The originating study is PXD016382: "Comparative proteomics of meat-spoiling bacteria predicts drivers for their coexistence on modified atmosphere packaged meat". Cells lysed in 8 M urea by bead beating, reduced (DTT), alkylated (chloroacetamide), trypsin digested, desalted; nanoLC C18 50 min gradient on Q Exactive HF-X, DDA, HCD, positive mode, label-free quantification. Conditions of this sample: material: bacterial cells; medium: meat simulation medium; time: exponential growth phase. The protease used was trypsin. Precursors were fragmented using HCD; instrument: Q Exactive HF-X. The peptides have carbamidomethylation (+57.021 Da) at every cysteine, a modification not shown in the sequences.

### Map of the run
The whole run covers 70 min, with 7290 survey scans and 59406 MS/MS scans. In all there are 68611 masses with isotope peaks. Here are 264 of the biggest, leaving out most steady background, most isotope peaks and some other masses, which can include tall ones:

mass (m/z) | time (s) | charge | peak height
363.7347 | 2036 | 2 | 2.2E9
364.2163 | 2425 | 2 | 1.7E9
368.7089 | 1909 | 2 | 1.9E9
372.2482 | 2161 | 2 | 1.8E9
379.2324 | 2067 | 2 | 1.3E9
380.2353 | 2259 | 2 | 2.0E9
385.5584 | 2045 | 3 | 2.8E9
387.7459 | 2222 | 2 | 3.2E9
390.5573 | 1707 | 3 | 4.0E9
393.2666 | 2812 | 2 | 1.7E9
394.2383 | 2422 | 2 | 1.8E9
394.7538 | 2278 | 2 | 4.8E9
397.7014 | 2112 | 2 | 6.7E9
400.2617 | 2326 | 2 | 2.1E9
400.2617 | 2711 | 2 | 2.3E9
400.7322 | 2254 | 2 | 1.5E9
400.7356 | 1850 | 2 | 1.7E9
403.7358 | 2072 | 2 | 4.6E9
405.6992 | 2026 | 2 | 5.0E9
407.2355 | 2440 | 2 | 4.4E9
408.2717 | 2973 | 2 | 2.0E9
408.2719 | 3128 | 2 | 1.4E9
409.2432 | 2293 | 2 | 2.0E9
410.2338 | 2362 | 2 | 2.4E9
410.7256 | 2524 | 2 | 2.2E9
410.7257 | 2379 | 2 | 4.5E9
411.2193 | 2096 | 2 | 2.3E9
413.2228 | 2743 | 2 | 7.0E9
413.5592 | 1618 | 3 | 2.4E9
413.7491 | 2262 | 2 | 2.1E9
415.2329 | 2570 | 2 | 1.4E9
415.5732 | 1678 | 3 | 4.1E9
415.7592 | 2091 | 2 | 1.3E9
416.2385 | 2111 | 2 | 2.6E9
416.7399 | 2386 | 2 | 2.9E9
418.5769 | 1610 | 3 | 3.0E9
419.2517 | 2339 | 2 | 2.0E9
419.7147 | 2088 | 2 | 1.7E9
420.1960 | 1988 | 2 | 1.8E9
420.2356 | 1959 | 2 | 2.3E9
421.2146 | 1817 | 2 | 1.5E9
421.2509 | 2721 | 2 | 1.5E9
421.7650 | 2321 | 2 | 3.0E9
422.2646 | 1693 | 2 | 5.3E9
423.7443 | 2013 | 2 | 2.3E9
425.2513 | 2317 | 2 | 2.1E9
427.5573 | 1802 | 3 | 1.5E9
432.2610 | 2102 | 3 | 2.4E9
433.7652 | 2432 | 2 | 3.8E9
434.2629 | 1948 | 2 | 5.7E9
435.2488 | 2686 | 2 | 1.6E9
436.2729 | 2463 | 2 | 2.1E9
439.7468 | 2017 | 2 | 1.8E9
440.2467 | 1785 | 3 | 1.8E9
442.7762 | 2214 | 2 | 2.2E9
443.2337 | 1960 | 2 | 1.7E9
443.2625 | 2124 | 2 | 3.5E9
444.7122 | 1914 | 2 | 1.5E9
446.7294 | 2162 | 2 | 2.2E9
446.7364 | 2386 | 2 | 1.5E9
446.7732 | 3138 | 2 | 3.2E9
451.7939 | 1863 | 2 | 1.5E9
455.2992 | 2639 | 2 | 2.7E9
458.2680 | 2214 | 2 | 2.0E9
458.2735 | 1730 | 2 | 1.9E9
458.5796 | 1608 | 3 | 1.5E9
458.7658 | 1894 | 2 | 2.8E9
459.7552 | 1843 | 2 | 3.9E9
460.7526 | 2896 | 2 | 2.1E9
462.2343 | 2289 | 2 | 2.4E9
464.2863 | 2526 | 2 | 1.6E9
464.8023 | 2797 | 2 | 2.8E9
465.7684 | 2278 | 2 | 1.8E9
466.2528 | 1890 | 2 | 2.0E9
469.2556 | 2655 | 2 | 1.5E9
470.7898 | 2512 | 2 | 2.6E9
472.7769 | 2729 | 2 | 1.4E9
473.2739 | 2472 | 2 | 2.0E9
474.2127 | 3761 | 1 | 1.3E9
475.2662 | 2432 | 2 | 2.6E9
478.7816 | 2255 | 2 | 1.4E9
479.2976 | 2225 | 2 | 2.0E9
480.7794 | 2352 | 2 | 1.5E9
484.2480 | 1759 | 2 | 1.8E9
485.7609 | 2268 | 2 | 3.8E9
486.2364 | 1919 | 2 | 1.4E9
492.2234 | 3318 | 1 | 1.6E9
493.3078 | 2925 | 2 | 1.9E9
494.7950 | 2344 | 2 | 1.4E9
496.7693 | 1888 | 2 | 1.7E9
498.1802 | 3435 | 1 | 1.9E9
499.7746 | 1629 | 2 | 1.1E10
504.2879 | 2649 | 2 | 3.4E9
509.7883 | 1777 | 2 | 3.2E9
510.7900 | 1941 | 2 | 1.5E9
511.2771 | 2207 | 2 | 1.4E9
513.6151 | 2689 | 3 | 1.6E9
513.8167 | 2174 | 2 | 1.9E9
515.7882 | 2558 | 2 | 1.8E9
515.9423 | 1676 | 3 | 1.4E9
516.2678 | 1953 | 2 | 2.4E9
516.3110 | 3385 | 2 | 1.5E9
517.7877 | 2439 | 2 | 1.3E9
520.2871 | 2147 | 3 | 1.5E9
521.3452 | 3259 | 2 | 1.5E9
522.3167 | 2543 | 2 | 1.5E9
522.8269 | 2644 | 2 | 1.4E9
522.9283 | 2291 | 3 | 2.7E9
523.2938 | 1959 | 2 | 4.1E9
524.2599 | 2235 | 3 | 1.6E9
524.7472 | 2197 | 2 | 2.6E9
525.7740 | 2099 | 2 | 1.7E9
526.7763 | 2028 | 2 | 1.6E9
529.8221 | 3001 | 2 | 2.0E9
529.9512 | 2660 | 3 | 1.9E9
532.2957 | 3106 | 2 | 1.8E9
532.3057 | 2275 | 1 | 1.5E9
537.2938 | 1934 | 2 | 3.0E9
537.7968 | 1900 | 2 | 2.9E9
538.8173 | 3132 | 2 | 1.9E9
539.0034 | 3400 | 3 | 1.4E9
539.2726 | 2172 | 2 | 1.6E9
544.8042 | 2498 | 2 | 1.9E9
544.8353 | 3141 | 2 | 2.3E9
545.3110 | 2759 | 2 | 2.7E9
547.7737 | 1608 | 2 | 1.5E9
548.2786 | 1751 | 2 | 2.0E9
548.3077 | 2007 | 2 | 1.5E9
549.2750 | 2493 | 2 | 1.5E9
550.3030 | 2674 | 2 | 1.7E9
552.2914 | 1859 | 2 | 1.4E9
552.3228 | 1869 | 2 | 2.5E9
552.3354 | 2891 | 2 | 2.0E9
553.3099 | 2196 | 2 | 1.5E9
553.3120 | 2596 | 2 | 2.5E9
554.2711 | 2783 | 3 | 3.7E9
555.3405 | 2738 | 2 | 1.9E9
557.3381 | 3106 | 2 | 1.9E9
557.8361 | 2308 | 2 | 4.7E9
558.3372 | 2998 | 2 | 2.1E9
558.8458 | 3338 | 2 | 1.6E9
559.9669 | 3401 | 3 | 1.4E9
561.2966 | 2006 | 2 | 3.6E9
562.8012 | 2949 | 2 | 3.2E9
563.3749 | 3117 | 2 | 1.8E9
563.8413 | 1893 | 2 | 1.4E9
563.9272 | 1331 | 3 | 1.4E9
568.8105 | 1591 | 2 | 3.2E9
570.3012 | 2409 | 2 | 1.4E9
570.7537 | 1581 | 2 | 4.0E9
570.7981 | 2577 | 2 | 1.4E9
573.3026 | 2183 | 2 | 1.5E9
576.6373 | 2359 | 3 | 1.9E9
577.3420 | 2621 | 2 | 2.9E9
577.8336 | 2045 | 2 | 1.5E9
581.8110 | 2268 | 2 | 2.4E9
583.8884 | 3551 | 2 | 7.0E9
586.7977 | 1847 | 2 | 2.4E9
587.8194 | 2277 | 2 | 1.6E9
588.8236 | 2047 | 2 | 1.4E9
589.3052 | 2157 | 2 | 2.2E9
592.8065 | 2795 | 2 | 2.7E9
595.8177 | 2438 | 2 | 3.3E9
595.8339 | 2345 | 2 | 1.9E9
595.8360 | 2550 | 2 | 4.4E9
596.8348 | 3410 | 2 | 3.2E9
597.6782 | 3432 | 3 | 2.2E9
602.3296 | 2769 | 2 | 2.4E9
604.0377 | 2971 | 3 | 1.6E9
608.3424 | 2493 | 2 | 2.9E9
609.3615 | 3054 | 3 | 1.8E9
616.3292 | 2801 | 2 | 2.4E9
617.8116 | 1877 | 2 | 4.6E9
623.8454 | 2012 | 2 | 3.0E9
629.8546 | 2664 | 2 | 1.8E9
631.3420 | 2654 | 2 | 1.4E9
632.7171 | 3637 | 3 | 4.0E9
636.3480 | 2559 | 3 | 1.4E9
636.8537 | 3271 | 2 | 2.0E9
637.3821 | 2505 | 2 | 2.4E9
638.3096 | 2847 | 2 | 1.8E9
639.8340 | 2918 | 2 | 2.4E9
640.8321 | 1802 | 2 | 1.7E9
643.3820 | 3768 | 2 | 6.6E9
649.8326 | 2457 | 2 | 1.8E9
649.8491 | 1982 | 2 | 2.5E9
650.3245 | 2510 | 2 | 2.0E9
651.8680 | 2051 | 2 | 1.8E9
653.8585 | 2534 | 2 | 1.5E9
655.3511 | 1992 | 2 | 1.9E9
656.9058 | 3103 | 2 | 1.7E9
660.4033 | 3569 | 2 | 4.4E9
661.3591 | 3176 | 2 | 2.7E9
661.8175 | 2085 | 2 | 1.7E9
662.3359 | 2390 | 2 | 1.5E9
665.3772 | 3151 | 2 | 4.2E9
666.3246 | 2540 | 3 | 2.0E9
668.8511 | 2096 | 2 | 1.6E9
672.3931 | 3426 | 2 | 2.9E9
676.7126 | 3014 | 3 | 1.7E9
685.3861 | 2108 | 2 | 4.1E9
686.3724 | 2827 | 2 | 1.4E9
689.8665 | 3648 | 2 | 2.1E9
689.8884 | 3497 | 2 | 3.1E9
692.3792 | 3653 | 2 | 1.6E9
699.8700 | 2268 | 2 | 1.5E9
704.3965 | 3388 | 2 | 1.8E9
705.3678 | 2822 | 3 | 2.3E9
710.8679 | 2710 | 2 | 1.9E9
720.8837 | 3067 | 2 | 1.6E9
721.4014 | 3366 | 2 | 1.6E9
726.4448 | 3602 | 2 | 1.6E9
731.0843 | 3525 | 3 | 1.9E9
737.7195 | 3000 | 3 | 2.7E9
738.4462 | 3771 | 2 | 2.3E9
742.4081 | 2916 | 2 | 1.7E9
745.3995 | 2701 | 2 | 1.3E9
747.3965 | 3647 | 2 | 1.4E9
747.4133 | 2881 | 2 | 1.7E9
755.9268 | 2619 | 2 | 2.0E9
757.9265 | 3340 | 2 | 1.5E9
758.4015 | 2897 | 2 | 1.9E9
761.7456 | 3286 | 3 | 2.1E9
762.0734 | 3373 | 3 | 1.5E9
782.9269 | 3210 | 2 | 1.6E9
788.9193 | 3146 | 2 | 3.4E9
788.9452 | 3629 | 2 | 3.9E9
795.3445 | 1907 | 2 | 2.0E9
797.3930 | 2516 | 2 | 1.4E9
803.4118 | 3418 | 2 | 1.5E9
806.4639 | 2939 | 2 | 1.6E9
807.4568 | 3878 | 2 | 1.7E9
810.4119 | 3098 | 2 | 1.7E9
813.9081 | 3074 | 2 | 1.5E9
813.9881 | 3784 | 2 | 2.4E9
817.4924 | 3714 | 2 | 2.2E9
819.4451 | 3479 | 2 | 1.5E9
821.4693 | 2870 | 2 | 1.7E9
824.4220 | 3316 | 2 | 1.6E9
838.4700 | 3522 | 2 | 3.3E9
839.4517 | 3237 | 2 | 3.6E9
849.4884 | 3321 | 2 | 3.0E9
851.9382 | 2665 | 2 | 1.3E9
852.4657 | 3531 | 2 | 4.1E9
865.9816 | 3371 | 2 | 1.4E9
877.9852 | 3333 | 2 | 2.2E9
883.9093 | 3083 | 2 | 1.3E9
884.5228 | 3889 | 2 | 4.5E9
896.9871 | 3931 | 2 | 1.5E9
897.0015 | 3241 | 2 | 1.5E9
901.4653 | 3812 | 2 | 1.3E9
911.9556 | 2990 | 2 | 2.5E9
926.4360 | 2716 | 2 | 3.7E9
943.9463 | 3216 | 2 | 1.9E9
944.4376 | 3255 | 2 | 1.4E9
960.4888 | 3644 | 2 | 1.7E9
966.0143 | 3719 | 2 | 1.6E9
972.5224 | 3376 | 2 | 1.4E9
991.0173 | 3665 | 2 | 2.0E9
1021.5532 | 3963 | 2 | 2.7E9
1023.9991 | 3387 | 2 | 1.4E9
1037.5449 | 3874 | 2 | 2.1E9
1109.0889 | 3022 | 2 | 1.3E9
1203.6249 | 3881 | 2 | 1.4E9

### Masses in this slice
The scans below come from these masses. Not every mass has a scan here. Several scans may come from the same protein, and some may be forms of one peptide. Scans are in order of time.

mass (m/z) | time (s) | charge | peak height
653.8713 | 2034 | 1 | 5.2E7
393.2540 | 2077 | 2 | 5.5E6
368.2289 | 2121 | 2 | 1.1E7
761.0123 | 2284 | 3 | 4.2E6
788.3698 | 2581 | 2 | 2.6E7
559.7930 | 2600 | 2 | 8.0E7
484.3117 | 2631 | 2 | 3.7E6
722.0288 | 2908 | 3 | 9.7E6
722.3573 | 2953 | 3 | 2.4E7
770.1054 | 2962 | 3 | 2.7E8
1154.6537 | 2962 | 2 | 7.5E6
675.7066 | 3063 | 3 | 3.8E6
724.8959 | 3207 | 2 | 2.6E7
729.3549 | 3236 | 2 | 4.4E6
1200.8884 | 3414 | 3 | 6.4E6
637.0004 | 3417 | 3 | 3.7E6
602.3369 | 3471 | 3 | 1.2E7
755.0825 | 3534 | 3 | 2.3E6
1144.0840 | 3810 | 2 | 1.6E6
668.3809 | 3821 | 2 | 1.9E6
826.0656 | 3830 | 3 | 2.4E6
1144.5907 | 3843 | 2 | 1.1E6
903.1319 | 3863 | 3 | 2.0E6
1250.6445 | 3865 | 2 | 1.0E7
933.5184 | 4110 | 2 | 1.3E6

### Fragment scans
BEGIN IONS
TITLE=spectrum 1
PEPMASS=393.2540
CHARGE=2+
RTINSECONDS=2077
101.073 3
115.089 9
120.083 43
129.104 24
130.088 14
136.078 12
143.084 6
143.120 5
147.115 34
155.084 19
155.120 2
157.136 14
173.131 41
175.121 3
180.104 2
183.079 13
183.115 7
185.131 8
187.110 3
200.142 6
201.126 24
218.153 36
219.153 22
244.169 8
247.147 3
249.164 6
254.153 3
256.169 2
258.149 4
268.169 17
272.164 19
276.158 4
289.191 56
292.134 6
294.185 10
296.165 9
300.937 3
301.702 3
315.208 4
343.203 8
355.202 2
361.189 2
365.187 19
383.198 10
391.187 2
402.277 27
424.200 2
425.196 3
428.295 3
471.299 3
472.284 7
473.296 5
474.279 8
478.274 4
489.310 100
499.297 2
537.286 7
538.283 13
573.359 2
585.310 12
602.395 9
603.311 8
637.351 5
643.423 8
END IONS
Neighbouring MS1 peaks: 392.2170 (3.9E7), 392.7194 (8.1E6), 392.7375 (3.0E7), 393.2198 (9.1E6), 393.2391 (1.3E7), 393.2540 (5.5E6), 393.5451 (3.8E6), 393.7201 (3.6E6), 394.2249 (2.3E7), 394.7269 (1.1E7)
Potential peptides:
#1 AAGIALAAK: 0.99
Source protein: 2-oxoisovalerate dehydrogenase subunit alpha (bkdAA, A0A2X0QP21)
Fragment ions: 289.191 = y3 | 218.153 = y2 | 147.115 = y1 | 402.277 = y4 | 129.104 = y1-H2O | 201.126 = y2-NH3 | 272.164 = y3-NH3 | 130.088 = y1-NH3 | 115.089 = a2 | 643.423 = y7 | 143.084 = b2 | 200.142 = y2-H2O | 256.169 = internal ALA

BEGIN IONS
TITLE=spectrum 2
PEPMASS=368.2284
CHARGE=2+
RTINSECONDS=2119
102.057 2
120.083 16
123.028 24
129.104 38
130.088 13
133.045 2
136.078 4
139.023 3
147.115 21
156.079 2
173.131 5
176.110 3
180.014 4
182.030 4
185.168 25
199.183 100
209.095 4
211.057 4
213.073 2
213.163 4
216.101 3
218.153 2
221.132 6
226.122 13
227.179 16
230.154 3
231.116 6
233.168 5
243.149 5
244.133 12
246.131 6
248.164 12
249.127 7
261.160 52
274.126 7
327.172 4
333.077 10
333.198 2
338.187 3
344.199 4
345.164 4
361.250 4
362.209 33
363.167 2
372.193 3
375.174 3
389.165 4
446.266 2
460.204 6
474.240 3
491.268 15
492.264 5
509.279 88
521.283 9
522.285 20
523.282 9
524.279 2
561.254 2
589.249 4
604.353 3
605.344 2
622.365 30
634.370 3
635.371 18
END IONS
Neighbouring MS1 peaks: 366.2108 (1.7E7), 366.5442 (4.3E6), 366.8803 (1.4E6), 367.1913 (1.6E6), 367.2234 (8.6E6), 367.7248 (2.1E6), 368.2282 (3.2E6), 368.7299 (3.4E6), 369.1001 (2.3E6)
Potential peptides:
#1 TFIGGLK: 0.70
#2 none of these: 0.30
Source protein: Cell surface protein (RAK27_12755, A0AAW9K456, Carnobacterium maltaromaticum), if the peptide is right
Fragment ions: 362.209 = b3 | 147.115 = y1 | 120.083 = immonium F | 130.088 = y1-NH3 | 249.127 = b2 | 231.116 = b2-H2O | 221.132 = a2 | 344.199 = b3-H2O

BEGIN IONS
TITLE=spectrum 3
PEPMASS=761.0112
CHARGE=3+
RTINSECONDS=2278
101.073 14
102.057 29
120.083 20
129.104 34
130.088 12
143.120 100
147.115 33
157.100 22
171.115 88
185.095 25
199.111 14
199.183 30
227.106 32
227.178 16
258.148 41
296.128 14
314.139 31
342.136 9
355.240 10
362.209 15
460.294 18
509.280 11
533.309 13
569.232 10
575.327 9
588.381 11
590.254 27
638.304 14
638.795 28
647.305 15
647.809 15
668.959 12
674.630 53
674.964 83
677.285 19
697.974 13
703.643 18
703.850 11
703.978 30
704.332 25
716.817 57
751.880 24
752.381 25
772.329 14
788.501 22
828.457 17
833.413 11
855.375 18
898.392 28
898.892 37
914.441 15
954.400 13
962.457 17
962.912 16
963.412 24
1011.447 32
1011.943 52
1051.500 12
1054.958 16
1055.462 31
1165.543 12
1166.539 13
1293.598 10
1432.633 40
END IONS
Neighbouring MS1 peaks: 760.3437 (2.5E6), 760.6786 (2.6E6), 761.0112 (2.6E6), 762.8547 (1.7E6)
Potential peptides:
#1 AVSPESFEPDEEEEEDQGKK at M+2: 0.90
Source protein: Uncharacterized protein (CNY62_02430, A0A1D2K9N0)
Fragment ions: 143.120 = a2 | 171.115 = b2 | 674.964 = y17+++ isotope | 716.817 = y12++ | 674.630 = y17+++ | 1011.943 = y17++ isotope | 258.148 = b3 | 1432.633 = y12 | 898.892 = y15++ isotope | 129.104 = y1-H2O | 147.115 = y1 | 1011.447 = y17++ | 314.139 = internal SPE | 1055.462 = y18++ isotope | 703.978 = y18+++ isotope | 102.057 = immonium E | 898.392 = y15++ | 590.254 = internal PESFE | 963.412 = y16++ isotope | 120.083 = immonium F | 460.294 = y4 | 703.643 = y18+++ | 962.457 = y8 | 962.912 = y16++ | 1054.958 = y18++ | 101.073 = immonium Q | 296.128 = internal SPE-H2O | 772.329 = y13-H2O++ | 954.400 = y16-NH3++ | 130.088 = y1-NH3 | 833.413 = y7 | 342.136 = internal EPD | 575.327 = y5

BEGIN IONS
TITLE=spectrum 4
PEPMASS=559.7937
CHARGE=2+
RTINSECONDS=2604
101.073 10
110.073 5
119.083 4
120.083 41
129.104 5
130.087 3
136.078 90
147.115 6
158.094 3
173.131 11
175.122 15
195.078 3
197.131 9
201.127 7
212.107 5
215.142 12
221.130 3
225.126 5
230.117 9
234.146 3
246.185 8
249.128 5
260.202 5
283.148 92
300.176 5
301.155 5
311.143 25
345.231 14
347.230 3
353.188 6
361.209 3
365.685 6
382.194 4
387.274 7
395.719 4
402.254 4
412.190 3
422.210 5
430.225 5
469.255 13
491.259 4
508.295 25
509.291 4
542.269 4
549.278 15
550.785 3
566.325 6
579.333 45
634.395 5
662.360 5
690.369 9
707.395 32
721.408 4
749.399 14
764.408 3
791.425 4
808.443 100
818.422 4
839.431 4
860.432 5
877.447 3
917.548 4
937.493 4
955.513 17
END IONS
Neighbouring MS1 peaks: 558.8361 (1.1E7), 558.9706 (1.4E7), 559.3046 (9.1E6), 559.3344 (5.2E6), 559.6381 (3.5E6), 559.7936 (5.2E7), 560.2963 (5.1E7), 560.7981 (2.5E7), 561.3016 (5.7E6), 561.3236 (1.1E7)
Potential peptides:
#1 YFTQAYGLR: 0.99
Source protein: Metal ABC transporter substrate-binding protein (BTBSAS_40079, A0A1D2LM45)
Fragment ions: 808.443 = y7 | 283.148 = a2 | 136.078 = immonium Y | 579.333 = y5 | 120.083 = immonium F | 707.395 = y6 | 508.295 = y4 | 311.143 = b2 | 955.513 = y8 | 175.122 = y1 | 345.231 = y3 | 469.255 = y8-H2O++ | 101.073 = immonium Q | 230.117 = internal TQ | 690.369 = y6-NH3 | 301.155 = internal TQA | 212.107 = internal TQ-H2O | 249.128 = internal FT | 395.719 = y7-H2O++ | 937.493 = y8-H2O | 221.130 = internal FT-CO | 550.785 = p-H2O++ | 412.190 = b3 | 158.094 = y1-NH3

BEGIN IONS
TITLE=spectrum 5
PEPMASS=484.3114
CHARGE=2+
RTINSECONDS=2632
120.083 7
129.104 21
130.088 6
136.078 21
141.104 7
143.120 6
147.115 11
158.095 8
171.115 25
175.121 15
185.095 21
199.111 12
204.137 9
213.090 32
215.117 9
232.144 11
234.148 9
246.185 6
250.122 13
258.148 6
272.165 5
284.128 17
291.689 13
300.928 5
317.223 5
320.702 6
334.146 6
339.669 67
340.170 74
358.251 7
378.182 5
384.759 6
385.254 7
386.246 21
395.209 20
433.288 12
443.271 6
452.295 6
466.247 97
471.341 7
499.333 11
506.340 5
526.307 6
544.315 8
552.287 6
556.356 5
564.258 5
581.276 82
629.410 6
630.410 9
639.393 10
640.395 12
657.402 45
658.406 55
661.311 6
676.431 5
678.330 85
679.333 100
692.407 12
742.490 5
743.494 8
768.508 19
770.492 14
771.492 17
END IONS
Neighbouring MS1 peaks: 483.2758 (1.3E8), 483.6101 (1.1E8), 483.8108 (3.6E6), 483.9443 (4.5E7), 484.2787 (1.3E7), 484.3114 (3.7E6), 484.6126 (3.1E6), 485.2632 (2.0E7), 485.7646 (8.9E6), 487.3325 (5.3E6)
Potential peptides: unidentified

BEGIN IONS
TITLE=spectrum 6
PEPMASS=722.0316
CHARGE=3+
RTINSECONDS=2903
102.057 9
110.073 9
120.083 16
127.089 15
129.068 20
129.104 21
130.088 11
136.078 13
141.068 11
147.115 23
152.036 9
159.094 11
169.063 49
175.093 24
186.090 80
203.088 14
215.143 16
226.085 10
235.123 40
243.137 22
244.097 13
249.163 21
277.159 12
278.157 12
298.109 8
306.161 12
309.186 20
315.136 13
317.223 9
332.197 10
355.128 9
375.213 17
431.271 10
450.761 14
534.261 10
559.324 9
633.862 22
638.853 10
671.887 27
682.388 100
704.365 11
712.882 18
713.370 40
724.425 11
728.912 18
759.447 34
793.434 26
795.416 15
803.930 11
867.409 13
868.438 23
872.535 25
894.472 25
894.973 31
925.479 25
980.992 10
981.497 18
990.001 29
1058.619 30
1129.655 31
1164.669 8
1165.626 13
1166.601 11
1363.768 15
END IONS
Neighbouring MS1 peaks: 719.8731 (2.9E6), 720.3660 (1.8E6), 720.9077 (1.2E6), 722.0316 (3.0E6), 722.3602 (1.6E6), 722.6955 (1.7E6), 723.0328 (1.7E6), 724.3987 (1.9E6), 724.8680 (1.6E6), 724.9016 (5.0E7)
Potential peptides:
#1 GQENEQDPHAWLSIQNGIK: 0.99
Source protein: Metal ABC transporter substrate-binding protein (BTBSAS_40079, A0A1D2LM45)
Fragment ions: 682.388 = y12++ | 186.090 = b2 | 169.063 = b2-NH3 | 235.123 = internal PH | 759.447 = y7 | 1129.655 = y10 | 1058.619 = y9 | 990.001 = y17++ | 925.479 = y16++ | 872.535 = y8 | 147.115 = y1 | 633.862 = y11++ | 129.104 = y1-H2O | 981.497 = y17-NH3++ | 1363.768 = y12 | 795.416 = y14-NH3++ | 244.097 = internal EN | 867.409 = b15++ | 315.136 = b3 | 306.161 = internal PHA | 130.088 = y1-NH3 | 803.930 = y14++ | 159.094 = immonium W | 980.992 = y17-H2O++ | 226.085 = internal EN-H2O | 431.271 = y4 | 102.057 = immonium E | 559.324 = y5 | 110.073 = immonium H | 317.223 = y3 | 298.109 = b3-NH3

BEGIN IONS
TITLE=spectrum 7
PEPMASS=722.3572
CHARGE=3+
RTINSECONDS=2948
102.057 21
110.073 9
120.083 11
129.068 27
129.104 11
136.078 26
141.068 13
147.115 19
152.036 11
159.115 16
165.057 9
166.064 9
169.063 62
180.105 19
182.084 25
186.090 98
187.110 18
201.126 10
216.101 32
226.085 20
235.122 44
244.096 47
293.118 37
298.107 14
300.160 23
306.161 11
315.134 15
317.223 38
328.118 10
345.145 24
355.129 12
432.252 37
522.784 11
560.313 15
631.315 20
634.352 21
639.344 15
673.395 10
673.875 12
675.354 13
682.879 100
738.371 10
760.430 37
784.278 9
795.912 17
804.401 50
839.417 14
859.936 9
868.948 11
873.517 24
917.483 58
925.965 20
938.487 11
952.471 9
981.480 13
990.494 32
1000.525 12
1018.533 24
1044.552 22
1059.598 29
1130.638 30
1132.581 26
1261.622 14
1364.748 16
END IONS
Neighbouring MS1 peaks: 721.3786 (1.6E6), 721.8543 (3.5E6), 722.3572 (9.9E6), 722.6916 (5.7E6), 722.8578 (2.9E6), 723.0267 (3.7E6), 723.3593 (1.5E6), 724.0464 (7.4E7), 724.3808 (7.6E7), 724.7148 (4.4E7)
Compared with scan 6, this peptide measures about 0.98 Da heavier. Shared peaks include scan 6's b2, b3, y1 and y3. Moved by the same mass: that scan's y4 to 432.252, y5 to 560.313, y7 to 760.430, y8 to 873.517, y9 to 1059.598.
Potential peptides:
#1 GQENEQDPHAWLSIQN[Deamidated]GIK: 0.99
Source protein: Metal ABC transporter substrate-binding protein (BTBSAS_40079, A0A1D2LM45)
Fragment ions: 682.879 = y12++ | 186.090 = b2 | 169.063 = b2-NH3 | 244.096 = internal EN | 235.122 = internal PH | 317.223 = y3 | 760.430 = y7 | 432.252 = y4 | 216.101 = internal EN-CO | 990.494 = y17++ | 1130.638 = y10 | 1059.598 = y9 | 873.517 = y8 | 102.057 = immonium E | 634.352 = y11++ | 925.965 = y16++ | 226.085 = internal EN-H2O | 147.115 = y1 | 795.912 = y14-NH3++ | 1364.748 = y12 | 159.115 = y3++ | 315.134 = b3 | 560.313 = y5 | 298.107 = b3-NH3 | 981.480 = y17-H2O++ | 673.875 = y12-H2O++ | 306.161 = internal PHA | 868.948 = y15++ | 129.104 = y1-H2O | 201.126 = internal LS | 673.395 = y6 | 110.073 = immonium H | 859.936 = y15-H2O++ | 784.278 = b7-NH3

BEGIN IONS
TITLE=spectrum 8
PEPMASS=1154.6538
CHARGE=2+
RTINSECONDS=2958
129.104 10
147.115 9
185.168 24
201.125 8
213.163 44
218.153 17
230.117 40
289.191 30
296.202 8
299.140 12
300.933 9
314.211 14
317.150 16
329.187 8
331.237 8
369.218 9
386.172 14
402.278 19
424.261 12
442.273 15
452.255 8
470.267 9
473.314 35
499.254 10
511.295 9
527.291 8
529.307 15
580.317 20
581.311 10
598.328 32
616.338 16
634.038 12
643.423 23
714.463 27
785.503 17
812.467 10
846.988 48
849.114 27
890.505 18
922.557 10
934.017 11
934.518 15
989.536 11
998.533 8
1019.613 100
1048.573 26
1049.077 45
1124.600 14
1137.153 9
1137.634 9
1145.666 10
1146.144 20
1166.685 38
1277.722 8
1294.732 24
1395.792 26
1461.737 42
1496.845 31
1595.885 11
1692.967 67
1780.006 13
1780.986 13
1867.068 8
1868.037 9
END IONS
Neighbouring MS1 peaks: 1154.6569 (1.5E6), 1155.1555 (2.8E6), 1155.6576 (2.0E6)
Relative to scan 1, this peptide measures about 1522.80 Da heavier. Recurring here: scan 1's y1, y2, y3, y4 and y7.
Potential peptides:
#1 IVTQSSPVTTQFPHAAGIALAAK: 0.99
Source protein: 2-oxoisovalerate dehydrogenase subunit alpha (bkdAA, A0A2X0QP21)
Fragment ions: 1019.613 = y11 | 1692.967 = y17 | 846.988 = y17++ | 1049.077 = y21++ isotope | 213.163 = b2 | 230.117 = internal TQ | 1166.685 = y12 | 473.314 = y5 | 598.328 = b6-H2O | 1496.845 = y15 | 289.191 = y3 | 714.463 = y8 | 1048.573 = y21++ | 1395.792 = y14 | 1294.732 = y13 | 185.168 = a2 | 643.423 = y7 | 1146.144 = p-NH3++ | 402.278 = y4 | 890.505 = y18++ | 785.503 = y9 | 218.153 = y2 | 616.338 = b6 | 317.150 = internal TQS | 442.273 = b4 | 934.518 = y19++ isotope | 529.307 = b5 | 314.211 = b3 | 1124.600 = b11-H2O | 1780.006 = y18 | 299.140 = internal TQS-H2O | 424.261 = b4-H2O | 934.017 = y19++ | 989.536 = y20-NH3++ | 129.104 = y1-H2O | 812.467 = b8 | 922.557 = y10 | 511.295 = b5-H2O | 147.115 = y1 | 329.187 = internal VTQ | 201.125 = y2-NH3 | 527.291 = internal PVTTQ | 296.202 = b3-H2O | 1277.722 = y13-NH3

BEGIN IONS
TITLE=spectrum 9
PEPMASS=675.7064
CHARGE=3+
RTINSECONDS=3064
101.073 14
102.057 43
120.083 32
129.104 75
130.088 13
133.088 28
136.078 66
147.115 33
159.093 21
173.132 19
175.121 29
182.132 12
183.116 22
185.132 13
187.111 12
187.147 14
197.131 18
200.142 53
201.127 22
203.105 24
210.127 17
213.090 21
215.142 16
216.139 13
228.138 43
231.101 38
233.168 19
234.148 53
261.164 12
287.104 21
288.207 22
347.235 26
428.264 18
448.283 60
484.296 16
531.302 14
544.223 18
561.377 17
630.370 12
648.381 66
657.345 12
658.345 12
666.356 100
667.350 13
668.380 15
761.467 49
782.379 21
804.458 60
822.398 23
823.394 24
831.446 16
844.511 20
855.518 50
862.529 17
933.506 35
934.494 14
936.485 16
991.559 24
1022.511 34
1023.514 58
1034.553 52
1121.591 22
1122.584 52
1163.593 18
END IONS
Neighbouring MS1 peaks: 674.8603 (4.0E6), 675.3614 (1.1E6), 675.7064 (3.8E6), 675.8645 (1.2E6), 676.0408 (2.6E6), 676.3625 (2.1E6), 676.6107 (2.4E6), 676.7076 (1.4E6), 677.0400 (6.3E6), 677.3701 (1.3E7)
Potential peptides:
#1 KLGYSVLTETEENITLSK: 0.99
Source protein: N-acetyltransferase (BTBSAS_280016, A0A1D2K1M5)
Fragment ions: 129.104 = y1-H2O | 648.381 = b6 | 136.078 = immonium Y | 448.283 = y4 | 804.458 = y7 | 234.148 = y2 | 1034.553 = y9 | 761.467 = b7 | 102.057 = immonium E | 933.506 = y8 | 147.115 = y1 | 347.235 = y3 | 991.559 = b9 | 844.511 = b8-H2O | 1163.593 = y10 | 531.302 = b5-H2O | 130.088 = y1-NH3 | 216.139 = y2-H2O | 630.370 = b6-H2O

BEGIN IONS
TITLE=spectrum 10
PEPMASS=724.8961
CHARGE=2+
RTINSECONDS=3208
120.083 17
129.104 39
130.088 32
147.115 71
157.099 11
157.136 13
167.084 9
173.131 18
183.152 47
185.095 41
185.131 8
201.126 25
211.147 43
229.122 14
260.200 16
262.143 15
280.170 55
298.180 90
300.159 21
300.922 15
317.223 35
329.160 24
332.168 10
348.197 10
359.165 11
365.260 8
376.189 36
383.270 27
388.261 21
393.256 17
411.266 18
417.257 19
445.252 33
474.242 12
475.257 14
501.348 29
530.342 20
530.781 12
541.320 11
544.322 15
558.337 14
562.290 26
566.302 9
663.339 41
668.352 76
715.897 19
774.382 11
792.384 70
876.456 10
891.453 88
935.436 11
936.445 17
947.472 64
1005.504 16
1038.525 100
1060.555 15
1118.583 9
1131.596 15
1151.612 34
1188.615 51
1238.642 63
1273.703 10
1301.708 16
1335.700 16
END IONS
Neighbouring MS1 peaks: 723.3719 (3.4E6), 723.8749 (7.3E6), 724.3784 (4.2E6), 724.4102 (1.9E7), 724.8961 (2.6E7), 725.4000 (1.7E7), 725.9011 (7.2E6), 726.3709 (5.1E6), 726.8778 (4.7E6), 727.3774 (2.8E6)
Potential peptides:
#1 LPSLFVETSVNDK: 0.99
Source protein: Metal ABC transporter substrate-binding protein (BTBSAS_40079, A0A1D2LM45)
Fragment ions: 1038.525 = y9 | 298.180 = b3 | 891.453 = y8 | 668.352 = y12++ | 147.115 = y1 | 792.384 = y7 | 1238.642 = y11 | 280.170 = b3-H2O | 183.152 = a2 | 211.147 = b2 | 663.339 = y6 | 185.095 = internal PS | 129.104 = y1-H2O | 376.189 = y3 | 1151.612 = y10 | 130.088 = y1-NH3 | 383.270 = a4 | 562.290 = y5 | 530.342 = a5 | 411.266 = b4 | 120.083 = immonium F | 393.256 = b4-H2O | 1335.700 = y12 | 544.322 = internal PSLFV | 262.143 = y2 | 229.122 = internal VE | 475.257 = y4 | 558.337 = b5 | 359.165 = y3-NH3 | 157.099 = internal PS-CO | 348.197 = internal SLF | 167.084 = internal PS-H2O
Probable co-eluting peptide: SLMIEASSIEDVR, 2+, precursor 725.38. Ions: 201.126 = b2 | 332.168 = b3 | 445.252 = b4 | 876.456 = y8 | 1005.504 = y9 | 1118.583 = y10

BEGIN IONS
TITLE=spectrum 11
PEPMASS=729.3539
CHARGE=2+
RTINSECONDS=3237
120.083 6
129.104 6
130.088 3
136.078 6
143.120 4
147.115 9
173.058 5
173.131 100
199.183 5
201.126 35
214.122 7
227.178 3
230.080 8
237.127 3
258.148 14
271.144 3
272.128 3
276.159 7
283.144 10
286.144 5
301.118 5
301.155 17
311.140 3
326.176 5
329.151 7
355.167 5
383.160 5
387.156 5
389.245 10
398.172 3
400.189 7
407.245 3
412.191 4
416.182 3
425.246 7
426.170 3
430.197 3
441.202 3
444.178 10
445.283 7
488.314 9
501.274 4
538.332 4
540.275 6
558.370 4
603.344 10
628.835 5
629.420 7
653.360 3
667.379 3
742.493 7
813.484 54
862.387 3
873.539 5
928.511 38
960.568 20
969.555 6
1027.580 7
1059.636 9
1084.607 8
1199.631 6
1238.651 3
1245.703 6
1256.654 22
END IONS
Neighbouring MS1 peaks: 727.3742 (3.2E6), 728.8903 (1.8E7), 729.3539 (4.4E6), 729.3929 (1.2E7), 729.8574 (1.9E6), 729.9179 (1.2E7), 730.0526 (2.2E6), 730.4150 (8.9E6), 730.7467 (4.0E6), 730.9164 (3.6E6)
Potential peptides: no peptide assigned

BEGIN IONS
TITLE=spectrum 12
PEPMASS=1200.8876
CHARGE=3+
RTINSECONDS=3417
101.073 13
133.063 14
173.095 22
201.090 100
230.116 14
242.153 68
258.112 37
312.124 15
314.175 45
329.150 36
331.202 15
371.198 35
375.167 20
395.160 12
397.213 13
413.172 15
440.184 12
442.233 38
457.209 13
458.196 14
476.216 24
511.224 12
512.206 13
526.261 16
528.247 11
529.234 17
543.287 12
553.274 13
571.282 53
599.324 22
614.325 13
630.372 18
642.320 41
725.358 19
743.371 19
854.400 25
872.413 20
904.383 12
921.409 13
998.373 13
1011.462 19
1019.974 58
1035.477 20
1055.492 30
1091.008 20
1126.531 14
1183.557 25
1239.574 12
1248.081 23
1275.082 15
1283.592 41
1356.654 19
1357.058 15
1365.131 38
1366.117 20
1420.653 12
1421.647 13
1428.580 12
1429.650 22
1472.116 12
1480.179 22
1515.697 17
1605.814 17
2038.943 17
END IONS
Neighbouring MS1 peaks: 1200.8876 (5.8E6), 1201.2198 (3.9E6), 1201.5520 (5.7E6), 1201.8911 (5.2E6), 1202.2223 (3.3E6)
Potential peptides:
#1 AEIQEATEYAENAAAPAVETLGHHVYDEDTQGGN: 0.99
Source protein: 2-oxoisovalerate dehydrogenase subunit alpha (bkdAA, A0A2X0QP21)
Fragment ions: 201.090 = b2 | 242.153 = internal IQ | 1019.974 = y19++ | 571.282 = b5 | 314.175 = b3 | 1283.592 = y25++ | 642.320 = b6 | 442.233 = b4 | 1365.131 = y26++ | 258.112 = internal QE | 329.150 = internal QEA | 371.198 = internal EIQ | 1055.492 = y20++ | 854.400 = b8-H2O | 1183.557 = y23++ | 476.216 = y5 | 1248.081 = y24++ | 173.095 = a2 | 1429.650 = y27++ | 1480.179 = y28++ | 1091.008 = y21++ | 375.167 = y4 | 1035.477 = b9 | 872.413 = b8 | 743.371 = b7 | 725.358 = b7-H2O | 1011.462 = y19-NH3++ | 2038.943 = y19 | 1515.697 = y29++ | 1275.082 = y25-NH3++ | 1126.531 = y22++ | 133.063 = y1 | 230.116 = internal TQ | 553.274 = b5-H2O | 101.073 = immonium Q | 1421.647 = b13 isotope | 998.373 = y9 | 397.213 = internal PAVE | 614.325 = a6 | 1420.653 = b13 | 543.287 = a5 | 1239.574 = y24-NH3++ | 1428.580 = y13

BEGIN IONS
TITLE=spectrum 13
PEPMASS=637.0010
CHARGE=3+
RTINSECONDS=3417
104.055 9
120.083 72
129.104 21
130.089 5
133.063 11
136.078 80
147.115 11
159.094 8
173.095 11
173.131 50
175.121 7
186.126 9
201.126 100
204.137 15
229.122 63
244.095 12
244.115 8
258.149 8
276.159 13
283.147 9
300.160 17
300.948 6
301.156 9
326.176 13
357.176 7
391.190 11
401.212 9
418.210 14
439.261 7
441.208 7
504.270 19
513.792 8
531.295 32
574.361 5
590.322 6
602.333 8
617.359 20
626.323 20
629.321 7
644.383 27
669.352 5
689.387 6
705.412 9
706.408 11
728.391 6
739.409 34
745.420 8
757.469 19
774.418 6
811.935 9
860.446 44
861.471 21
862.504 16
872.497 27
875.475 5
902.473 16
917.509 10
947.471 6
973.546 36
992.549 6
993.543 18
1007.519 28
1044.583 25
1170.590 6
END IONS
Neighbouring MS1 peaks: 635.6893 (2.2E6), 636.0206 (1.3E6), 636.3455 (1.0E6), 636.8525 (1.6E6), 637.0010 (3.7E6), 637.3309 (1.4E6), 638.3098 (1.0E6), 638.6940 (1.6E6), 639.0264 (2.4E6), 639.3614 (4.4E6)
Potential peptides:
#1 GKDPLDIYFN[Deamidated]QLLDEK: 0.98
Source protein: 2-oxoisovalerate dehydrogenase subunit alpha (bkdAA, A0A2X0QP21)
Fragment ions: 136.078 = immonium Y | 120.083 = immonium F | 860.446 = y7 | 739.409 = b7 | 1007.519 = y8 | 129.104 = y1-H2O | 626.323 = b6 | 617.359 = y5 | 504.270 = y4 | 902.473 = b8 | 276.159 = y2 | 326.176 = internal DPL | 391.190 = y3 | 147.115 = y1 | 283.147 = b3-H2O | 301.156 = b3 | 186.126 = b2 | 745.420 = y6 | 258.149 = y2-H2O | 439.261 = internal PLDI | 1170.590 = y9 | 728.391 = y6-NH3 | 130.089 = y1-NH3

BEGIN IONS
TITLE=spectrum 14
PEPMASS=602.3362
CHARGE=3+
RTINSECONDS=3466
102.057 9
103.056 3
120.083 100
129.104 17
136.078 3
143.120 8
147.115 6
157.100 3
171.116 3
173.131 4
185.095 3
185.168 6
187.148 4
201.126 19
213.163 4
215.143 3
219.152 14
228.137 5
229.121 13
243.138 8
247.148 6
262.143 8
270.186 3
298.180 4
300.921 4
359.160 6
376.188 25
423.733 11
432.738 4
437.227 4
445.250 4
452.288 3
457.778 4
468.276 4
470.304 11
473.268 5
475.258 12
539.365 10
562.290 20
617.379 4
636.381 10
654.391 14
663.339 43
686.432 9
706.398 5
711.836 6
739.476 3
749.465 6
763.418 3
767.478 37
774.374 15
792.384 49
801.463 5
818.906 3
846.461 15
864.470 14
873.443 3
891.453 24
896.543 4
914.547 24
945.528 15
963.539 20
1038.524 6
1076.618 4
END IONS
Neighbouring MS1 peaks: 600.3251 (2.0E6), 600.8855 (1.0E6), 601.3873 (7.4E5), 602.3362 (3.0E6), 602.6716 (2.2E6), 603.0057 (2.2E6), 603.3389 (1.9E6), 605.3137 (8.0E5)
Against scan 10, the neutral mass is about 356.21 Da heavier. Shared peaks include that scan's y2, y3, y4, y5, y6, y7, y8 and y9. Shifted by that mass: that scan's b3 to 654.391 (b6 here), b4 to 767.478 (b7 here), b5 to 914.547 (b8 here).
Potential peptides:
#1 DLKLPSLFVETSVNDK: 0.99
Source protein: Metal ABC transporter substrate-binding protein (BTBSAS_40079, A0A1D2LM45)
Fragment ions: 120.083 = immonium F | 792.384 = y7 | 663.339 = y6 | 767.478 = b7 | 376.188 = y3 | 914.547 = b8 | 891.453 = y8 | 562.290 = y5 | 201.126 = a2 | 129.104 = y1-H2O | 774.374 = y7-H2O | 654.391 = b6 | 219.152 = internal FV-CO | 229.121 = b2 | 475.258 = y4 | 470.304 = b4 | 636.381 = b6-H2O | 102.057 = immonium E | 262.143 = y2 | 359.160 = y3-NH3 | 147.115 = y1 | 1038.524 = y9 | 749.465 = b7-H2O | 247.148 = internal FV | 706.398 = b13-H2O++ | 896.543 = b8-H2O | 445.250 = internal PSLF | 437.227 = y8-H2O++ | 457.778 = b8++ | 298.180 = internal LPS | 452.288 = b4-H2O | 739.476 = a7 | 185.095 = internal PS | 873.443 = y8-H2O | 157.100 = internal PS-CO

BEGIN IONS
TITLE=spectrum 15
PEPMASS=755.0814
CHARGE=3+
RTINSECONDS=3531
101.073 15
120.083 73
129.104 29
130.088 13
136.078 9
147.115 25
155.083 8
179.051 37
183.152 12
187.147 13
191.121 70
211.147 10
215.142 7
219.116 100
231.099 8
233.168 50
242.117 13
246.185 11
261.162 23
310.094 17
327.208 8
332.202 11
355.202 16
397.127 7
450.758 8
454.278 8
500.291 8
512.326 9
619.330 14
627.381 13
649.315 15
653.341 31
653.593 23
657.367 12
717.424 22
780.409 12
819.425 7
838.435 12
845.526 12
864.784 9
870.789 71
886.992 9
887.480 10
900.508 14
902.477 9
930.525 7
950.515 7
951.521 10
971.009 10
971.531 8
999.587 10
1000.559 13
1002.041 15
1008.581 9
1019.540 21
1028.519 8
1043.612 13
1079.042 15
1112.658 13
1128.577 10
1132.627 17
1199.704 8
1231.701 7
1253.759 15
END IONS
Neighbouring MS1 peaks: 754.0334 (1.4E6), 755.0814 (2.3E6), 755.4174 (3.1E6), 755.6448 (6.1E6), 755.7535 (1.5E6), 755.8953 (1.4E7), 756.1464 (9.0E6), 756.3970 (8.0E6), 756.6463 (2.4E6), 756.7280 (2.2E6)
Potential peptides:
#1 LFTEADIELVLGTNKPNFNK: 0.90
Source protein: N-acetyltransferase (BTBSAS_280016, A0A1D2K1M5)
Fragment ions: 120.083 = immonium F | 233.168 = a2 | 129.104 = y1-H2O | 147.115 = y1 | 261.162 = b2 | 1019.540 = y9 | 1132.627 = y10 | 1002.041 = b18++ | 619.330 = y5 | 130.088 = y1-NH3 | 951.521 = y17++ | 886.992 = y16++ | 1231.701 = y11

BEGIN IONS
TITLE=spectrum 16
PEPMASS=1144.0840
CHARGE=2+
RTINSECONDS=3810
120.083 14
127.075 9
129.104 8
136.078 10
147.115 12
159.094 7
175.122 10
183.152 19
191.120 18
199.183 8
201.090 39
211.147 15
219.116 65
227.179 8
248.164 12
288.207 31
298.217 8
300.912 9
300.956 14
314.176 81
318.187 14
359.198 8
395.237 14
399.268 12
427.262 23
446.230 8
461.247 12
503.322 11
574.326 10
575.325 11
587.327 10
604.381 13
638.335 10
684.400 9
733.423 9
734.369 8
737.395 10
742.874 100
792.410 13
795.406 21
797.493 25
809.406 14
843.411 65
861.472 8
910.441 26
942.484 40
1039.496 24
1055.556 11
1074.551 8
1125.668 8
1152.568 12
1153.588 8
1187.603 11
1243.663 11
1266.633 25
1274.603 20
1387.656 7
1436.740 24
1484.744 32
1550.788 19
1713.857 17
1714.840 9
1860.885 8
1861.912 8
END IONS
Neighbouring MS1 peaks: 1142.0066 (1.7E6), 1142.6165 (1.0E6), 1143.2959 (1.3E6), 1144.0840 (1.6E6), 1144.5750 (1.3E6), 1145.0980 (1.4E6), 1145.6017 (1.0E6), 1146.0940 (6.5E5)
Potential peptides:
#1 AELIFYNGLNLETGNGWFTK: 0.90
Source protein: Metal ABC transporter substrate-binding protein (BTBSAS_40079, A0A1D2LM45)
Fragment ions: 314.176 = b3 | 201.090 = b2 | 910.441 = y8 | 1266.633 = y11 | 1436.740 = y13 | 1039.496 = y9 | 427.262 = b4 | 1550.788 = y14 | 1713.857 = y15 | 120.083 = immonium F | 809.406 = y7 | 395.237 = y3 | 147.115 = y1 | 399.268 = a4 | 1152.568 = y10 | 248.164 = y2 | 136.078 = immonium Y | 638.335 = y5 | 737.395 = b6 | 574.326 = b5 | 129.104 = y1-H2O | 734.369 = y6-H2O | 159.094 = immonium W

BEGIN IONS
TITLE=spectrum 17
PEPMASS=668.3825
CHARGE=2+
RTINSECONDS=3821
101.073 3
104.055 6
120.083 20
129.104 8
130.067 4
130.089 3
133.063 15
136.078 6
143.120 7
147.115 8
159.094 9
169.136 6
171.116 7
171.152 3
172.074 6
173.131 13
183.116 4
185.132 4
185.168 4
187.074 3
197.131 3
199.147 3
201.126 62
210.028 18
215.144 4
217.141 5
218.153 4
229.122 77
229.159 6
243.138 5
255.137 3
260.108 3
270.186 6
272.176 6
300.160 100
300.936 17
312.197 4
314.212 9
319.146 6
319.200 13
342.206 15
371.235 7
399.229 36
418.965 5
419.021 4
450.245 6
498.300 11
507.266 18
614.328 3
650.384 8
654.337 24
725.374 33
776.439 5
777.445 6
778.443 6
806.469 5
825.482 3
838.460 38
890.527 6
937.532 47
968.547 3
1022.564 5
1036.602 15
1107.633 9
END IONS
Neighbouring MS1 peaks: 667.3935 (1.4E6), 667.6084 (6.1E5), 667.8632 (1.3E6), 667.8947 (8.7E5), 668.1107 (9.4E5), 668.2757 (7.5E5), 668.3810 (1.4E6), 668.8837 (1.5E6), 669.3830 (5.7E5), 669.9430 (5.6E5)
Potential peptides:
#1 DLAVVLAFGMTAK: 0.99
Source protein: 2-oxoisovalerate dehydrogenase subunit alpha (bkdAA, A0A2X0QP21)
Fragment ions: 300.160 = b3 | 229.122 = b2 | 201.126 = a2 | 937.532 = y9 | 838.460 = y8 | 399.229 = b4 | 725.374 = y7 | 654.337 = y6 | 120.083 = immonium F | 507.266 = y5 | 1036.602 = y10 | 319.200 = y3 | 498.300 = b5 | 1107.633 = y11 | 147.115 = y1 | 129.104 = y1-H2O | 171.116 = internal AV | 143.120 = internal AV-CO | 371.235 = a4 | 450.245 = y4 | 104.055 = immonium M | 270.186 = internal AVV | 218.153 = y2 | 185.132 = internal LA | 199.147 = internal VV | 130.089 = y1-NH3 | 171.152 = internal VV-CO

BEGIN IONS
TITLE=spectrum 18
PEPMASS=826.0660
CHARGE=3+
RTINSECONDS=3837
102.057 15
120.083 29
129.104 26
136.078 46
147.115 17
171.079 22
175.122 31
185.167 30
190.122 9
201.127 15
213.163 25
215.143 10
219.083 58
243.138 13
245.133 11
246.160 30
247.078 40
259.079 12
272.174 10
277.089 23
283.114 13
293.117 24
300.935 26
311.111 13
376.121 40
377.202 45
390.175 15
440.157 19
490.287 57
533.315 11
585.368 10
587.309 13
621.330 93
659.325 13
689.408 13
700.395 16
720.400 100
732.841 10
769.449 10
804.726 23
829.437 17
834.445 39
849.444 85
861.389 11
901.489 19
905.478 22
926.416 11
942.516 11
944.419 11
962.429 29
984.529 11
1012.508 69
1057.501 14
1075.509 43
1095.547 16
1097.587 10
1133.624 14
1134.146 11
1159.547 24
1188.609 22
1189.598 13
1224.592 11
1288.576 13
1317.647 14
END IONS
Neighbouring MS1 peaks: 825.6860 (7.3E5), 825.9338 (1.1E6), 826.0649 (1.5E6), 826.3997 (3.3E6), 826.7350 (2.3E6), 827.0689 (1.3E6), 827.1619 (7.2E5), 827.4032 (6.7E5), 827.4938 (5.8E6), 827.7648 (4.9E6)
Potential peptides:
#1 DMELDKETLLEM[Oxidation]YEVMLMAR: 0.99
Source protein: 2-oxoisovalerate dehydrogenase subunit alpha (bkdAA, A0A2X0QP21)
Fragment ions: 720.400 = y6 | 621.330 = y5 | 849.444 = y7 | 1012.508 = y8 | 219.083 = a2 | 490.287 = y4 | 136.078 = immonium Y | 377.202 = y3 | 1075.509 = b9 | 376.121 = b3 | 247.078 = b2 | 175.122 = y1 | 246.160 = y2 | 962.429 = b8 | 293.117 = internal YE | 1159.547 = y9 | 277.089 = internal EM[Oxidation] | 440.157 = internal EM[Oxidation]Y | 1095.547 = y9-CH4SO | 102.057 = immonium E | 390.175 = internal LEM[Oxidation] | 1057.501 = b9-H2O | 1317.647 = b11 | 659.325 = b11++ | 243.138 = internal EL | 283.114 = internal M[Oxidation]Y-CO | 311.111 = internal M[Oxidation]Y | 259.079 = internal EM[Oxidation]-H2O | 944.419 = b8-H2O | 245.133 = internal ML | 1224.592 = y10-CH4SO | 215.143 = internal TL | 732.841 = b12++

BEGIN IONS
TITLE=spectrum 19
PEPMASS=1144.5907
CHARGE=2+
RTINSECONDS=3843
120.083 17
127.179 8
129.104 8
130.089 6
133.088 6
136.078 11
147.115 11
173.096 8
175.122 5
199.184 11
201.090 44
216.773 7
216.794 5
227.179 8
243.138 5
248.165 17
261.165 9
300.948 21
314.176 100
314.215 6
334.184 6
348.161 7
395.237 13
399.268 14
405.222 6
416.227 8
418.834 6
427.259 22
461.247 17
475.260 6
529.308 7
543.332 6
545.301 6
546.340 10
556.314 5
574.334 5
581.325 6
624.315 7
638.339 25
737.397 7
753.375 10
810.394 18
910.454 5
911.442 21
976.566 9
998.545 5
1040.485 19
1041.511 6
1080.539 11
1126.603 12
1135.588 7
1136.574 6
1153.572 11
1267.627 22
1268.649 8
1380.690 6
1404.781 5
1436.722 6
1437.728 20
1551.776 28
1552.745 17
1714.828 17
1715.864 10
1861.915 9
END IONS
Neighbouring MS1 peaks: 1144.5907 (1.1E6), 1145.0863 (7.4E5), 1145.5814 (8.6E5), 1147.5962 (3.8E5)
Against scan 16, the neutral mass is about 1.01 Da heavier. Shared peaks include scan 16's b3, b4, b5, b6, y1, y2, y3 and y5. Shifted by that mass: that scan's y8 to 911.442, y10 to 1153.572, y11 to 1267.627, y13 to 1437.728, y14 to 1551.776.
Potential peptides:
#1 AELIFYNGLNLETGN[Deamidated]GWFTK: 0.90
Source protein: Metal ABC transporter substrate-binding protein (BTBSAS_40079, A0A1D2LM45)
Fragment ions: 314.176 = b3 | 201.090 = b2 | 1551.776 = y14 | 638.339 = y5 | 427.259 = b4 | 1267.627 = y11 | 911.442 = y8 | 1437.728 = y13 | 1040.485 = y9 | 810.394 = y7 | 1714.828 = y15 | 248.165 = y2 | 120.083 = immonium F | 399.268 = a4 | 395.237 = y3 | 136.078 = immonium Y | 147.115 = y1 | 1153.572 = y10 | 199.184 = internal LI-CO | 753.375 = y6 | 546.340 = a5 | 1861.915 = y16 | 261.165 = internal IF | 173.096 = a2 | 129.104 = y1-H2O | 227.179 = internal LI | 737.397 = b6 | 1135.588 = b10 | 1380.690 = y12 | 581.325 = y4 | 130.089 = y1-NH3 | 574.334 = b5 | 556.314 = b5-H2O | 243.138 = internal EL

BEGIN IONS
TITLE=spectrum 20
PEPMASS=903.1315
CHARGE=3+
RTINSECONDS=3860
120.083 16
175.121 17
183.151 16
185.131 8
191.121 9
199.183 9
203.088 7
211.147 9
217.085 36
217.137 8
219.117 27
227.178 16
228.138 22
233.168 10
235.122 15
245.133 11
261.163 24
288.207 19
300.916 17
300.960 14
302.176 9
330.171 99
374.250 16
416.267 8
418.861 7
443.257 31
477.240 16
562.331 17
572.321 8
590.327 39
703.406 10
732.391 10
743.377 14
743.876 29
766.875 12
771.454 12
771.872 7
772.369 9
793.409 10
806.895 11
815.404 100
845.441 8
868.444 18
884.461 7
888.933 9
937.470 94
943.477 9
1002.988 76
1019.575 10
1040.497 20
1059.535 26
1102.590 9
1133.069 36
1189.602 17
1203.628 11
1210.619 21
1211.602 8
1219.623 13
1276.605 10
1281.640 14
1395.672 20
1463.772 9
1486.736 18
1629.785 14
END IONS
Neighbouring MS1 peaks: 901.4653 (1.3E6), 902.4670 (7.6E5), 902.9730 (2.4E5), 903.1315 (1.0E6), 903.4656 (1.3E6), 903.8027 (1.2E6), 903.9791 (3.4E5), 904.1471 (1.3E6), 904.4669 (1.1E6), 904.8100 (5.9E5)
Potential peptides:
#1 TDILFIMPFPHNAGLGDYTQGMLR: 0.99
Source protein: GntR family transcriptional regulator (CNY62_00315, A0A1D2LK43)
Fragment ions: 815.404 = y15++ | 330.171 = b3 | 937.470 = y17++ | 1002.988 = y18++ | 590.327 = b5 | 217.085 = b2 | 1133.069 = y20++ | 443.257 = b4 | 1059.535 = y19++ | 261.163 = internal LF | 228.138 = internal GLG | 1210.619 = y11 | 1395.672 = y13 | 1040.497 = y9 | 288.207 = y2 | 868.444 = y7 | 1189.602 = y21++ | 562.331 = a5 | 175.121 = y1 | 227.178 = internal IL | 120.083 = immonium F | 374.250 = internal ILF | 235.122 = internal PH | 1629.785 = y15 | 1281.640 = y12 | 766.875 = y14++ | 245.133 = internal IM | 806.895 = y15-NH3++ | 703.406 = b6 | 233.168 = internal LF-CO | 793.409 = y21+++ | 199.183 = internal IL-CO | 888.933 = y16++ | 302.176 = a3 | 572.321 = b5-H2O

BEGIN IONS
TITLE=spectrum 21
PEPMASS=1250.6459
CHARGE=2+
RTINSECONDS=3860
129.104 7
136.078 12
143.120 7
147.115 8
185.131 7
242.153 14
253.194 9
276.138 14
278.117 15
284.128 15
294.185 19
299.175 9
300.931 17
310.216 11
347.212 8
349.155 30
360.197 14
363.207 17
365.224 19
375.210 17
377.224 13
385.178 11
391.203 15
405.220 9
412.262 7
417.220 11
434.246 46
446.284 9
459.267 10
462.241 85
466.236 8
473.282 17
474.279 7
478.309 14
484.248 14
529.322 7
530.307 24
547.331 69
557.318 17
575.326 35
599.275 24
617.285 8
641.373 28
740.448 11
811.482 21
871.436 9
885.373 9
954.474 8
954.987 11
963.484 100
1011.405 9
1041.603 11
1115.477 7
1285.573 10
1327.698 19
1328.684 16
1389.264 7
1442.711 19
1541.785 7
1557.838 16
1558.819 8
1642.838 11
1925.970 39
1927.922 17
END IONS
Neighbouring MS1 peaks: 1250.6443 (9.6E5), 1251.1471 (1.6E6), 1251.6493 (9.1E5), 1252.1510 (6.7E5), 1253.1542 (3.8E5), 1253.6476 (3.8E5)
Potential peptides:
#1 AIGYGIPGETVDGNDMVAVYLAFK: 0.99
Source protein: 2-oxoisovalerate dehydrogenase subunit alpha (bkdAA, A0A2X0QP21)
Fragment ions: 963.484 = y18++ | 462.241 = b5 | 547.331 = a6 | 434.246 = a5 | 1925.970 = y18 | 575.326 = b6 | 641.373 = y5 | 599.275 = internal PGETVD | 811.482 = y7 | 294.185 = y2 | 365.224 = y3 | 1327.698 = y12 | 1442.711 = y13 | 557.318 = b6-H2O | 284.128 = internal PGE | 278.117 = internal GYG | 391.203 = internal IGYG | 484.248 = internal PGETV | 242.153 = b3 | 478.309 = y4 | 377.224 = a4 | 136.078 = immonium Y | 385.178 = internal PGET | 1041.603 = y9 | 740.448 = y6 | 1642.838 = y15 | 405.220 = b4 | 347.212 = y3-H2O | 954.474 = y18-H2O++ | 147.115 = y1 | 1541.785 = y14 | 185.131 = b2 | 129.104 = y1-H2O

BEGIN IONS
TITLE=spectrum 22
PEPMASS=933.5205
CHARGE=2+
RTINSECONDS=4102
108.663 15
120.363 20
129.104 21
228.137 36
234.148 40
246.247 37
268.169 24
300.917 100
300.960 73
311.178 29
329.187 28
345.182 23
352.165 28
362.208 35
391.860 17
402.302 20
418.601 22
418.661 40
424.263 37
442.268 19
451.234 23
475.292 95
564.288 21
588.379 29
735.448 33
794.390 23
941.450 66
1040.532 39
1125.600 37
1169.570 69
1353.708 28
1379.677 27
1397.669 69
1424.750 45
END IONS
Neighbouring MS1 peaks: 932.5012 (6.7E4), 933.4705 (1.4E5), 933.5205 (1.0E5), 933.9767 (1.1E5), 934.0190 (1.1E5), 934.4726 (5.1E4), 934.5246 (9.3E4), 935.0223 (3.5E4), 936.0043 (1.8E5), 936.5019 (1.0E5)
Potential peptides:
#1 GVATLADIENFFILQSK: 0.99
Source protein: Uncharacterized protein (CNY62_02430, A0A1D2K9N0)
Fragment ions: 475.292 = y4 | 1424.750 = y12 | 234.148 = y2 | 424.263 = b5-H2O | 1125.600 = y9 | 228.137 = b3 | 362.208 = y3 | 735.448 = y6 | 311.178 = b4-H2O | 588.379 = y5 | 329.187 = b4 | 1353.708 = y11 | 345.182 = y3-NH3 | 129.104 = a2 | 442.268 = b5

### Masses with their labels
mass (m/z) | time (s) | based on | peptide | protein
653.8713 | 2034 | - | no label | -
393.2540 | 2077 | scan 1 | AAGIALAAK | bkdAA
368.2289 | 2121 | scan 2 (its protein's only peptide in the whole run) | TFIGGLK (uncertain) | Cell surface protein (A0AAW9K456), if the peptide is right (rests on one peptide)
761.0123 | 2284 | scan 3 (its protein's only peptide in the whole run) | AVSPESFEPDEEEEEDQGKK at M+2 | Uncharacterized protein (A0A1D2K9N0) (rests on one peptide)
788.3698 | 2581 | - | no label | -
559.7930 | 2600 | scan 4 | YFTQAYGLR | Metal ABC transporter substrate-binding protein (A0A1D2LM45)
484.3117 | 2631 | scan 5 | no label | -
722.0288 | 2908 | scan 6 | GQENEQDPHAWLSIQNGIK | Metal ABC transporter substrate-binding protein (A0A1D2LM45)
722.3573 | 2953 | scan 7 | GQENEQDPHAWLSIQN[Deamidated]GIK | Metal ABC transporter substrate-binding protein (A0A1D2LM45)
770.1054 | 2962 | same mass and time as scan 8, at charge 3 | IVTQSSPVTTQFPHAAGIALAAK | bkdAA
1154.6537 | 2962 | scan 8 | IVTQSSPVTTQFPHAAGIALAAK | bkdAA
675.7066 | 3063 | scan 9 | KLGYSVLTETEENITLSK | N-acetyltransferase (A0A1D2K1M5)
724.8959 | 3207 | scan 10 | LPSLFVETSVNDK | Metal ABC transporter substrate-binding protein (A0A1D2LM45)
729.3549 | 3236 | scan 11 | no label | -
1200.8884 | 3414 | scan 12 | AEIQEATEYAENAAAPAVETLGHHVYDEDTQGGN | bkdAA
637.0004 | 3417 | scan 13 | GKDPLDIYFN[Deamidated]QLLDEK | bkdAA
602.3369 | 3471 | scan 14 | DLKLPSLFVETSVNDK | Metal ABC transporter substrate-binding protein (A0A1D2LM45)
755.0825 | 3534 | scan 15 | LFTEADIELVLGTNKPNFNK | N-acetyltransferase (A0A1D2K1M5)
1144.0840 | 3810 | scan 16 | AELIFYNGLNLETGNGWFTK | Metal ABC transporter substrate-binding protein (A0A1D2LM45)
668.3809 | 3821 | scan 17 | DLAVVLAFGMTAK | bkdAA
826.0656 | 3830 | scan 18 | DMELDKETLLEM[Oxidation]YEVMLMAR | bkdAA
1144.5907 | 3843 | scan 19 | AELIFYNGLNLETGN[Deamidated]GWFTK | Metal ABC transporter substrate-binding protein (A0A1D2LM45)
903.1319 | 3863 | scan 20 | TDILFIMPFPHNAGLGDYTQGMLR | GntR family transcriptional regulator (A0A1D2LK43)
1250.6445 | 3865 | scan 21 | AIGYGIPGETVDGNDMVAVYLAFK | bkdAA
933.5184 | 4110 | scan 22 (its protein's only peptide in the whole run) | GVATLADIENFFILQSK | Uncharacterized protein (A0A1D2K9N0) (rests on one peptide)

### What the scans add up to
- Scans 1, 8, 12, 13, 17, 18 and 21: 7 peptides of 2-oxoisovalerate dehydrogenase subunit alpha (bkdAA, A0A2X0QP21). These scans cover residues 15-34, 82-94, 125-147, 211-234, 279-294 and 310-343 of its 343 residues.
- Scans 3 and 22: 2 peptides of Uncharacterized protein (CNY62_02430, A0A1D2K9N0). These scans cover residues 23-39 and 95-114 of its 114 residues.
- Scans 4, 6, 7, 10, 14, 16 and 19: 5 peptides of Metal ABC transporter substrate-binding protein (BTBSAS_40079, A0A1D2LM45). These scans cover residues 89-108, 139-157, 218-226 and 253-268 of its 318 residues.
- Scans 9 and 15: 2 peptides of N-acetyltransferase (BTBSAS_280016, A0A1D2K1M5). These scans cover residues 38-57 and 138-155 of its 157 residues.